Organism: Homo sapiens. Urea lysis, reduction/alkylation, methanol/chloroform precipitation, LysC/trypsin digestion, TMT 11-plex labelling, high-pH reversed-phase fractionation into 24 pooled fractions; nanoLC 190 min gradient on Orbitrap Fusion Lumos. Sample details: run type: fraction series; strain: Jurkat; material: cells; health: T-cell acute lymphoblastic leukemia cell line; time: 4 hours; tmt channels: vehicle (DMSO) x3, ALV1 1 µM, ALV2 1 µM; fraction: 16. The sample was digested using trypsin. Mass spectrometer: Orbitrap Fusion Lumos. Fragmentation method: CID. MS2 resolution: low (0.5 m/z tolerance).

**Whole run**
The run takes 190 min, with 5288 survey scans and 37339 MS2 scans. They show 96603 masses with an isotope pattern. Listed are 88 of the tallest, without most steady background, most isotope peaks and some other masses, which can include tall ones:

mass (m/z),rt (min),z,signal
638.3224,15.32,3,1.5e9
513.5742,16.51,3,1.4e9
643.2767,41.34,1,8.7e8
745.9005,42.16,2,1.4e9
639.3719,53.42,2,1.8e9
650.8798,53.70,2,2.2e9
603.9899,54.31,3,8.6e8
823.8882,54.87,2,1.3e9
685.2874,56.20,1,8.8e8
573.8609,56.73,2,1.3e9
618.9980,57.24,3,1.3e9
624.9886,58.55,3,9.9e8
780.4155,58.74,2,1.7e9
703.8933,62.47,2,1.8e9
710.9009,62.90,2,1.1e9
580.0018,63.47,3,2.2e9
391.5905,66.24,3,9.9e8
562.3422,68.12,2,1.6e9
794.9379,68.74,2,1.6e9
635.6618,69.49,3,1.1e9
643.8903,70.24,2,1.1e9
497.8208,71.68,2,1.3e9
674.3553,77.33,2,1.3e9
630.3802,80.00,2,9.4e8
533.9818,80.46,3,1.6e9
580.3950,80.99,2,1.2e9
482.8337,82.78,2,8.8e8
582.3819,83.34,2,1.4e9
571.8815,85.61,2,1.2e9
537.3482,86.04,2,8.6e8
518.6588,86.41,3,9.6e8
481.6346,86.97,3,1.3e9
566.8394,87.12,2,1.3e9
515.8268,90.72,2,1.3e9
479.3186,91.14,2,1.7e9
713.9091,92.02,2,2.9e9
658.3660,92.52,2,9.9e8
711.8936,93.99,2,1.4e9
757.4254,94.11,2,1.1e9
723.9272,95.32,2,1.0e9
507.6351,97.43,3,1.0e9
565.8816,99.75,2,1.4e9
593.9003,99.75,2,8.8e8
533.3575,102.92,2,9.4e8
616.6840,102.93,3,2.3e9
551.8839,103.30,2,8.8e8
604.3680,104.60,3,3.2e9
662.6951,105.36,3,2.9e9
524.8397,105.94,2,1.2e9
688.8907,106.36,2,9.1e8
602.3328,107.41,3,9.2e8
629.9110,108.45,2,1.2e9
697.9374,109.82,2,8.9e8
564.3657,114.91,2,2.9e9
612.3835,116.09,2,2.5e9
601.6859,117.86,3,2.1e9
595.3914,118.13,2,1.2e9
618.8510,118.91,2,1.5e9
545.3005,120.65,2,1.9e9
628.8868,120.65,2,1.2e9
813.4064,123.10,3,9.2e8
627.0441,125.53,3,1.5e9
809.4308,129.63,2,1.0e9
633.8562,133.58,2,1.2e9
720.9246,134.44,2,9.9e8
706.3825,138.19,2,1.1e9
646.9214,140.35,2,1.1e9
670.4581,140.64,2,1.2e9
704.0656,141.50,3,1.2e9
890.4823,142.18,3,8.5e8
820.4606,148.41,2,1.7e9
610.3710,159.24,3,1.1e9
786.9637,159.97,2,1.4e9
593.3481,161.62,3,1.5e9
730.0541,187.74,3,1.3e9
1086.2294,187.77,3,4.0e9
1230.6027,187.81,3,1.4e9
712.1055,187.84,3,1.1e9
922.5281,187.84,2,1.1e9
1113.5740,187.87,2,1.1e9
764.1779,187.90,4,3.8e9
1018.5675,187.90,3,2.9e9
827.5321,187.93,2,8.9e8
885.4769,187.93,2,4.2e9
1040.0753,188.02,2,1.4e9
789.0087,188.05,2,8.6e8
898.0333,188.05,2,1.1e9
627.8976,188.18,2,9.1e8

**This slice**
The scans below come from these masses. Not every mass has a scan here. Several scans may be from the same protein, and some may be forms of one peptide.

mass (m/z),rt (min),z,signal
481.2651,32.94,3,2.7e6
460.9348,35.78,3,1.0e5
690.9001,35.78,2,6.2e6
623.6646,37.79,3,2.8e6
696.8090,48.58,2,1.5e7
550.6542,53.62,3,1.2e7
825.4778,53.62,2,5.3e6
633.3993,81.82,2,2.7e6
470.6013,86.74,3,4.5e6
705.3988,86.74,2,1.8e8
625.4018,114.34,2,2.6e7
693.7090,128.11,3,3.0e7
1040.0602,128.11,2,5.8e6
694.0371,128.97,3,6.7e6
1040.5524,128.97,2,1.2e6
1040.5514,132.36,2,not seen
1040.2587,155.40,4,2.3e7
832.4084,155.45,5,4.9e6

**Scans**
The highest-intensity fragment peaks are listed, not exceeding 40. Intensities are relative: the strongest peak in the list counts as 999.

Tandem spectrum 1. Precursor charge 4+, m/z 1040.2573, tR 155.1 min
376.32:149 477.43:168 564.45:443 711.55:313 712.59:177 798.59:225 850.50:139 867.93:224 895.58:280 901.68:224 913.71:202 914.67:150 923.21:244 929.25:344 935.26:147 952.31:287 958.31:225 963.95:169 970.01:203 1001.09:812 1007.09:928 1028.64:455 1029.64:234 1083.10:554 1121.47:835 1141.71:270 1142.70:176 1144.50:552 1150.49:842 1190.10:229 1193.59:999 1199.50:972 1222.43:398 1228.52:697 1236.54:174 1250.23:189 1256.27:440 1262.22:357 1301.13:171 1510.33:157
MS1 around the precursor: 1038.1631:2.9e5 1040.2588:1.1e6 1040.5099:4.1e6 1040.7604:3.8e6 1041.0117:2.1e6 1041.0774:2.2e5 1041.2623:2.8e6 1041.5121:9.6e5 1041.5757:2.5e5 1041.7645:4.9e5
Marked peaks:
m/z 376.32: y1 +K(tmt)
m/z 477.43: y2 +T
m/z 564.45: y3 +S
m/z 711.55: y4 +F
m/z 798.59: y5 +S
m/z 913.71: y6 +D
m/z 1028.64: y7 +D
m/z 1141.71: y8 +I
m/z 1236.54: b19(2+)
m/z 935.26: b22(3+) +ETT
m/z 963.95: b23(3+) +S
m/z 895.58: y6-18
m/z 914.67: y6 isotope
m/z 1029.64: y7 isotope
m/z 1142.70: y8 isotope
Peptide candidates:
1. (tmt)-NQIHLFSEPQFQGHSQSFEETTSQIDDSFSTK(tmt), 0.90
Source protein: Beta/gamma crystallin domain-containing protein 1 (CRYBG1, Q9Y4K1)

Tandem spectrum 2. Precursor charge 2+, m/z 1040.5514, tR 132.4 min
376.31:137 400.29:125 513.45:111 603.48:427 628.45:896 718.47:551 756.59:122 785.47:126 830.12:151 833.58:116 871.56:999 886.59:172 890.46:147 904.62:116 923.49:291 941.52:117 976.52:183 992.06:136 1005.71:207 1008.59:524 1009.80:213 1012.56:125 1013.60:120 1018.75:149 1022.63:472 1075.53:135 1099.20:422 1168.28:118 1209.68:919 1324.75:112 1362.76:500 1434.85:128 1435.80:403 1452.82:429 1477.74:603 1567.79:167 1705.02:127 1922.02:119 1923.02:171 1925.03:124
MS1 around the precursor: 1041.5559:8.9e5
Marked peaks:
m/z 376.31: y1 +K(tmt)
m/z 603.48: y3 +IN
m/z 718.47: y4 +D
m/z 833.58: y5 +D
m/z 904.62: y6 +A
m/z 1005.71: y7 +T
m/z 1209.68: y9 +GF
m/z 1324.75: y10 +N(deam)
m/z 1452.82: y11 +Q
m/z 1567.79: y12 +D
m/z 400.29: b2 +(tmt)-GL
m/z 513.45: b3 +L
m/z 628.45: b4 +D
m/z 756.59: b5 +Q
m/z 871.56: b6 +N(deam)
m/z 1075.53: b8 +GF
m/z 1362.76: b11 +TAD
m/z 1477.74: b12 +D
m/z 1705.02: b14 +IN
m/z 886.59: y6-18
m/z 1434.85: y11-18
Peptide candidates:
1. (tmt)-GLLDQN(deam)GFTADDINK(tmt), 0.99
Source protein: Heat shock 70 kDa protein 14 (HSPA14, Q0VDF9)

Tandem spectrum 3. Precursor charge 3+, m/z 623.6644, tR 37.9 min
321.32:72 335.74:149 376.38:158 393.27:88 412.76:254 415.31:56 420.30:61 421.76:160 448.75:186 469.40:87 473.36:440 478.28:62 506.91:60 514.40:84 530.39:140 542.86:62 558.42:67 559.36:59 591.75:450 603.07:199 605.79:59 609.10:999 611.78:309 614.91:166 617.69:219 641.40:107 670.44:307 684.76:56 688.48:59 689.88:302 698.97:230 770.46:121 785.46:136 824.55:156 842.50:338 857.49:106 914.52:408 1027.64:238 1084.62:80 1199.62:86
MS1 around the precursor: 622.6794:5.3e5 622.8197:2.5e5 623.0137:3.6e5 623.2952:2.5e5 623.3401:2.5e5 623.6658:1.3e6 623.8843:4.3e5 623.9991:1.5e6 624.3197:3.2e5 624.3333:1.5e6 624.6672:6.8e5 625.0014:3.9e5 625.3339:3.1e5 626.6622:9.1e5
Marked peaks:
m/z 376.38: y1 +K(tmt)
m/z 473.36: y2 +P
m/z 530.39: y3 +G
m/z 688.48: y5 +GT
m/z 785.46: y6 +D(-h2o)
m/z 393.27: y6(2+)
m/z 842.50: y7 +G
m/z 421.76: y7(2+)
m/z 478.28: y8(2+) +L
m/z 506.91: y9(2+) +G
m/z 614.91: y11(2+) +ES
m/z 415.31: b2 +(tmt)-QG
m/z 641.40: b4 +PE
m/z 321.32: b4(2+)
m/z 770.46: b5 +E
m/z 857.49: b6 +S
m/z 914.52: b7 +G
m/z 1027.64: b8 +L
m/z 514.40: b8(2+)
m/z 1084.62: b9 +G
m/z 542.86: b9(2+)
m/z 591.75: b10(2+) +D(-h2o)
m/z 670.44: b12(2+) +GT
m/z 698.97: b13(2+) +G
m/z 824.55: y7-18
m/z 412.76: y7-18(2+)
m/z 469.40: y8-18(2+)
m/z 605.79: y11-18(2+)
m/z 448.75: b7-18(2+)
m/z 689.88: b13-18(2+)
m/z 617.69: prec-18(3+)
Peptide candidates:
1. (tmt)-QGPEESGLGD(-h2o)GTGPK(tmt), 0.50
2. (tmt)-QGPEESGLGDGT(-h2o)GPK(tmt), 0.40
Source protein: Unconventional myosin-XVIIIa (MYO18A, Q92614)

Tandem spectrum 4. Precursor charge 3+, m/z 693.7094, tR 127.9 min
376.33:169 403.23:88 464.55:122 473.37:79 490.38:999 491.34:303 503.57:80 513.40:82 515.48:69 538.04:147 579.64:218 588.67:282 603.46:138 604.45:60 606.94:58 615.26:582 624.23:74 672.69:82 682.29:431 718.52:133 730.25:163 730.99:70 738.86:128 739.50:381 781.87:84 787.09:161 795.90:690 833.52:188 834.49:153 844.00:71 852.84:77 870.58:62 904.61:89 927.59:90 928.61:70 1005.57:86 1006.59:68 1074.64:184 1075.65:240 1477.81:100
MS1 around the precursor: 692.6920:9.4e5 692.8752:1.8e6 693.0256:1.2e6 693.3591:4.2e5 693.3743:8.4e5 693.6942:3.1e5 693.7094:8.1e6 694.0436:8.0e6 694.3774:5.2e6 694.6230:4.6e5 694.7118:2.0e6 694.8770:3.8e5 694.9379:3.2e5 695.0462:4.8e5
Compared with scan 2, this peptide measures about 0.98 Da lighter. Recurring here: that scan's b3, y1, y3, y4, y5, y6 and y7.
Marked peaks:
m/z 376.33: y1 +K(tmt)
m/z 490.38: y2 +N
m/z 603.46: y3 +I
m/z 718.52: y4 +D
m/z 833.52: y5 +D
m/z 904.61: y6 +A
m/z 1005.57: y7 +T
m/z 503.57: y7(2+)
m/z 513.40: b3 +(tmt)-GLL
m/z 870.58: b6 +DQN
m/z 927.59: b7 +G
m/z 464.55: b7(2+)
m/z 1074.64: b8 +F
m/z 538.04: b8(2+)
m/z 588.67: b9(2+) +T
m/z 624.23: b10(2+) +A
m/z 738.86: b12(2+) +DD
m/z 795.90: b13(2+) +I
m/z 852.84: b14(2+) +N
m/z 473.37: y2-17
m/z 579.64: b9-18(2+)
m/z 615.26: b10-18(2+)
m/z 672.69: b11-18(2+)
m/z 491.34: y2 isotope
m/z 604.45: y3 isotope
m/z 1006.59: y7 isotope
Peptide candidates:
1. (tmt)-GLLDQNGFTADDINK(tmt), 0.99
Source protein: Heat shock 70 kDa protein 14 (HSPA14, Q0VDF9)

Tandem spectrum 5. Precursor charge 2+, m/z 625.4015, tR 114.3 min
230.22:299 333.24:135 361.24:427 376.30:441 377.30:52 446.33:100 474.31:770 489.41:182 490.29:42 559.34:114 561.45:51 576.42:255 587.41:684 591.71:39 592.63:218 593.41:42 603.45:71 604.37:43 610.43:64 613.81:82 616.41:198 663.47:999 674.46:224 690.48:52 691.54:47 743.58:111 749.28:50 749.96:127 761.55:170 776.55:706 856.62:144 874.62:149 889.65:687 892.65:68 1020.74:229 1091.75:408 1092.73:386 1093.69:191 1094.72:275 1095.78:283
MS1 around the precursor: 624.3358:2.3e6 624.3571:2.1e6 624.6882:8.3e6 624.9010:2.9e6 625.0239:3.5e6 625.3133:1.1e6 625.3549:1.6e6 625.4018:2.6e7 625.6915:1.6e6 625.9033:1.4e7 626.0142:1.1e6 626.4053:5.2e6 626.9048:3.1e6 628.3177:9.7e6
Marked peaks:
m/z 376.30: y1 +K(tmt)
m/z 489.41: y2 +I
m/z 576.42: y3 +S
m/z 663.47: y4 +S
m/z 776.55: y5 +I
m/z 889.65: y6 +L
m/z 361.24: b1 +(tmt)-M
m/z 474.31: b2 +L
m/z 587.41: b3 +I
m/z 674.46: b4 +S
m/z 761.55: b5 +S
m/z 874.62: b6 +I
m/z 743.58: b5-18
m/z 856.62: b6-18
m/z 333.24: a1
m/z 446.33: a2
m/z 559.34: a3 or y3-17
m/z 616.41: prec-18(2+)
m/z 377.30: y1 isotope
m/z 490.29: y2 isotope
Peptide candidates:
1. (tmt)-MLISSIK(tmt), 0.99
Source protein: Inositol monophosphatase 1 (IMPA1, P29218)

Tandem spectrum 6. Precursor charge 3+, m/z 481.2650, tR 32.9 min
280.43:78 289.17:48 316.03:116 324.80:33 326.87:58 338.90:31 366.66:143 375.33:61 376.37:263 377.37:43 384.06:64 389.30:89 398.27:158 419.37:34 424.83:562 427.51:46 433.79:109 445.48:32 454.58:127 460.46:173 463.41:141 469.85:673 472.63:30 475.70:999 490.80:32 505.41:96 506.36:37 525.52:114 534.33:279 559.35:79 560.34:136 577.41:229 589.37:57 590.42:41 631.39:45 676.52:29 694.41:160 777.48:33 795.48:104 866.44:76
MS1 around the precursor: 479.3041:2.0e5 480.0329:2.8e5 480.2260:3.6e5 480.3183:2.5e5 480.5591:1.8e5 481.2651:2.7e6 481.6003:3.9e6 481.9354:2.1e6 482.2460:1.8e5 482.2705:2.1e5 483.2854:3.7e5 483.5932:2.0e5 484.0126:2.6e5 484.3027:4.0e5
Marked peaks:
m/z 376.37: y1 +K(tmt)
m/z 505.41: y2 +E
m/z 326.87: y3(2+) +M(ox)
m/z 427.51: y5(2+) +SN
m/z 589.37: b3 +(tmt)-M(ox)VL
m/z 676.52: b4 +S
m/z 338.90: b4(2+)
m/z 460.46: b6-18(2+)
m/z 475.70: prec-18(3+)
m/z 506.36: y2 isotope
Peptide candidates:
1. (tmt)-M(ox)VLSNM(ox)EK(tmt), 0.99
Source protein: Inositol monophosphatase 1 (IMPA1, P29218)

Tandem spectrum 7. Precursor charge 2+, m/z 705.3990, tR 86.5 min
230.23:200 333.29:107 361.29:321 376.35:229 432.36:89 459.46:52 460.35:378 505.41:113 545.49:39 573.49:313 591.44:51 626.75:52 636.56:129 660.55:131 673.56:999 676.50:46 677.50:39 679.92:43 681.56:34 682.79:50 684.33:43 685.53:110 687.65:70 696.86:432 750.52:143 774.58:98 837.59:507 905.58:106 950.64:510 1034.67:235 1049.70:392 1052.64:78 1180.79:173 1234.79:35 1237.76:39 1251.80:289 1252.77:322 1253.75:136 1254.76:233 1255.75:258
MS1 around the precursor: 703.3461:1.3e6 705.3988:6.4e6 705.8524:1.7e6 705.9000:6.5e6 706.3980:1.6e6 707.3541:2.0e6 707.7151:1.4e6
Marked peaks:
m/z 376.35: y1 +K(tmt)
m/z 505.41: y2 +E
m/z 636.56: y3 +M
m/z 750.52: y4 +N
m/z 837.59: y5 +S
m/z 950.64: y6 +L
m/z 1049.70: y7 +V
m/z 361.29: b1 +(tmt)-M
m/z 460.35: b2 +V
m/z 573.49: b3 +L
m/z 660.55: b4 +S
m/z 774.58: b5 +N
m/z 905.58: b6 +M
m/z 1034.67: b7 +E
m/z 333.29: a1
m/z 432.36: a2
m/z 545.49: a3
m/z 696.86: prec-18(2+)
Peptide candidates:
1. (tmt)-MVLSNMEK(tmt), 0.99
Source protein: Inositol monophosphatase 1 (IMPA1, P29218)

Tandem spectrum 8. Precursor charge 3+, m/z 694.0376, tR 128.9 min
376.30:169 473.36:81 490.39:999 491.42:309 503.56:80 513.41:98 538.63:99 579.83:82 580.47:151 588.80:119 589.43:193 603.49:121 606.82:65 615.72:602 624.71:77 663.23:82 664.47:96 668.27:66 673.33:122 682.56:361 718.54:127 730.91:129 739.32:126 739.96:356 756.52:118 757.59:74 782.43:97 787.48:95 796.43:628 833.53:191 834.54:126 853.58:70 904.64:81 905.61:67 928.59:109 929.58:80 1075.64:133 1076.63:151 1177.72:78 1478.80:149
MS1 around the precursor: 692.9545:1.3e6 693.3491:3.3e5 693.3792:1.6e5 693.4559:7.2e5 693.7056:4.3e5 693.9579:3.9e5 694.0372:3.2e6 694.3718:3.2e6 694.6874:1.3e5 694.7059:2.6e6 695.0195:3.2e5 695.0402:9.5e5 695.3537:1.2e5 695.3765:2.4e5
The same neutral mass as scan 2, at another charge, but 3 min earlier. Shared peaks include scan 2's b3, b5, b8, y1, y3, y4, y5 and y6.
Marked peaks:
m/z 376.30: y1 +K(tmt)
m/z 490.39: y2 +N
m/z 603.49: y3 +I
m/z 718.54: y4 +D
m/z 833.53: y5 +D
m/z 904.64: y6 +A
m/z 503.56: y7(2+) +T
m/z 663.23: y10(2+) +N(deam)GF
m/z 513.41: b3 +(tmt)-GLL
m/z 756.52: b5 +DQ
m/z 928.59: b7 +N(deam)G
m/z 1075.64: b8 +F
m/z 538.63: b8(2+)
m/z 588.80: b9(2+) +T
m/z 624.71: b10(2+) +A
m/z 739.32: b12(2+) +DD
m/z 473.36: y2-17
m/z 853.58: b6-18
m/z 579.83: b9-18(2+)
m/z 615.72: b10-18(2+)
m/z 491.42: y2 isotope
m/z 757.59: b5 isotope
m/z 834.54: y5 isotope
m/z 929.58: b7 isotope
Peptide candidates:
1. (tmt)-GLLDQN(deam)GFTADDINK(tmt), 0.90
Source protein: Heat shock 70 kDa protein 14 (HSPA14, Q0VDF9)

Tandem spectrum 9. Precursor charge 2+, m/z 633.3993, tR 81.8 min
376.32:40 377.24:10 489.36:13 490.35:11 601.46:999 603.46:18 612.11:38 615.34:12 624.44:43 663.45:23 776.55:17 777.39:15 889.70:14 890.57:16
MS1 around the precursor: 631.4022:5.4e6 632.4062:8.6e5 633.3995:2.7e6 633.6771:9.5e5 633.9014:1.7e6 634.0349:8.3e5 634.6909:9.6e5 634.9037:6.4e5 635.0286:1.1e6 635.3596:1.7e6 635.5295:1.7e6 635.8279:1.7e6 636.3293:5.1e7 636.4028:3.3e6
Against scan 5, this peptide measures about 16.00 Da heavier. Recurring here: scan 5's y1, y2 and y4. Moved by the same mass: scan 5's b3 to 603.46, b6 to 890.57.
Marked peaks:
m/z 376.32: y1 +K(tmt)
m/z 489.36: y2 +I
m/z 663.45: y4 +SS
m/z 603.46: b3 +(tmt)-M(ox)LI
m/z 890.57: b6 +SSI
m/z 624.44: prec-18(2+)
Peptide candidates:
1. (tmt)-M(ox)LISSIK(tmt), 0.90
Source protein: Inositol monophosphatase 1 (IMPA1, P29218)

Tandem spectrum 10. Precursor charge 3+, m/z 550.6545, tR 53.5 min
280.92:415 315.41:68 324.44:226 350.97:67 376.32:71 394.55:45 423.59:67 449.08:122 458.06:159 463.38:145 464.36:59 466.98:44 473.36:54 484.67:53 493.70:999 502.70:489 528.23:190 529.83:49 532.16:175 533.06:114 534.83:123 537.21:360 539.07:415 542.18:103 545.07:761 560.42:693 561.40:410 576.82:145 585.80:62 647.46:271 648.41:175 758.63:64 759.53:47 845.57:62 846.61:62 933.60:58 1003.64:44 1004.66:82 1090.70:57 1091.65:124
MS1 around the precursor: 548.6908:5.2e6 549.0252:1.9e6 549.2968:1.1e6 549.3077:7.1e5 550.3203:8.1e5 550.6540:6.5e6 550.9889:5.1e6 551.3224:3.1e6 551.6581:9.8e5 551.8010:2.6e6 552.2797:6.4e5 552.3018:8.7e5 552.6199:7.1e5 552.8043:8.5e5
Marked peaks:
m/z 376.32: y1 +K(tmt)
m/z 463.38: y2 +S
m/z 560.42: y3 +P
m/z 280.92: y3(2+)
m/z 647.46: y4 +S
m/z 324.44: y4(2+)
m/z 758.63: b5
m/z 845.57: b6 +S
m/z 423.59: b6(2+)
m/z 466.98: b7(2+) +S
m/z 1003.64: b8 +A
m/z 502.70: b8(2+)
m/z 1090.70: b9 +S
m/z 458.06: b7-18(2+)
m/z 493.70: b8-18(2+)
m/z 537.21: b9-18(2+)
m/z 545.07: prec-18(3+)
m/z 464.36: y2 isotope
Peptide candidates:
1. (tmt)-IQSSLSSASPSK(tmt), 0.99
Source protein: ORC ubiquitin ligase 1 (OBI1, Q5W0B1)

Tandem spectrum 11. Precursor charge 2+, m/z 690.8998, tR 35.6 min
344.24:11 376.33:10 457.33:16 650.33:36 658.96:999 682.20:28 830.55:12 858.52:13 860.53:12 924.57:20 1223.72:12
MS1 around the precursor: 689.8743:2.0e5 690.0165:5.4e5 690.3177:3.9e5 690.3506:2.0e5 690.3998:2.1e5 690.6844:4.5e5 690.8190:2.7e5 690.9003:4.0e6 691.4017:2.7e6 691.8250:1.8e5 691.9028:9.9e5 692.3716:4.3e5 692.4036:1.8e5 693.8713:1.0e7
Marked peaks:
m/z 376.33: y1 +K(tmt)
m/z 924.57: y6
m/z 344.24: b1 +(tmt)-N
m/z 457.33: b2 +I
m/z 858.52: b6
m/z 682.20: prec-18(2+)
Peptide candidates:
1. (tmt)-NISNTVM(ox)K(tmt), 0.90
Source protein: Heat shock 70 kDa protein 14 (HSPA14, Q0VDF9)

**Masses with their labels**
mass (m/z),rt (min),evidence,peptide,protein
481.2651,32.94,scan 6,(tmt)-M(ox)VLSNM(ox)EK(tmt),IMPA1
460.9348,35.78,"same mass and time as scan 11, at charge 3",(tmt)-NISNTVM(ox)K(tmt),HSPA14
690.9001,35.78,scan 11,(tmt)-NISNTVM(ox)K(tmt),HSPA14
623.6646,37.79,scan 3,(tmt)-QGPEESGLGD(-h2o)GTGPK(tmt) (site uncertain),MYO18A
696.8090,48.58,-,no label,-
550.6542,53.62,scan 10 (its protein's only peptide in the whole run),(tmt)-IQSSLSSASPSK(tmt),OBI1 (rests on one peptide)
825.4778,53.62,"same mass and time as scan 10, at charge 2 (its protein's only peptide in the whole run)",(tmt)-IQSSLSSASPSK(tmt),OBI1 (rests on one peptide)
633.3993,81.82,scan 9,(tmt)-M(ox)LISSIK(tmt),IMPA1
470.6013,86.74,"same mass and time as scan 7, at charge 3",(tmt)-MVLSNMEK(tmt),IMPA1
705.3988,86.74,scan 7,(tmt)-MVLSNMEK(tmt),IMPA1
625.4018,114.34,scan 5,(tmt)-MLISSIK(tmt),IMPA1
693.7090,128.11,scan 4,(tmt)-GLLDQNGFTADDINK(tmt),HSPA14
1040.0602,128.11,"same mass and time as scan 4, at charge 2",(tmt)-GLLDQNGFTADDINK(tmt),HSPA14
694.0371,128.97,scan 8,(tmt)-GLLDQN(deam)GFTADDINK(tmt),HSPA14
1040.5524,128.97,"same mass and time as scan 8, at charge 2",(tmt)-GLLDQN(deam)GFTADDINK(tmt),HSPA14
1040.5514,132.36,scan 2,(tmt)-GLLDQN(deam)GFTADDINK(tmt),HSPA14
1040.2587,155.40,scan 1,(tmt)-NQIHLFSEPQFQGHSQSFEETTSQIDDSFSTK(tmt),CRYBG1
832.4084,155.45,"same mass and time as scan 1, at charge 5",(tmt)-NQIHLFSEPQFQGHSQSFEETTSQIDDSFSTK(tmt),CRYBG1

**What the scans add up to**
- Scans 2, 4, 8 and 11: 2 peptides of Heat shock 70 kDa protein 14 (HSPA14, Q0VDF9). These scans cover residues 59-66 and 317-331 of its 509 residues.
- Scans 5, 6, 7 and 9: 2 peptides of Inositol monophosphatase 1 (IMPA1, P29218). These scans cover residues 53-59 and 174-181 of its 277 residues.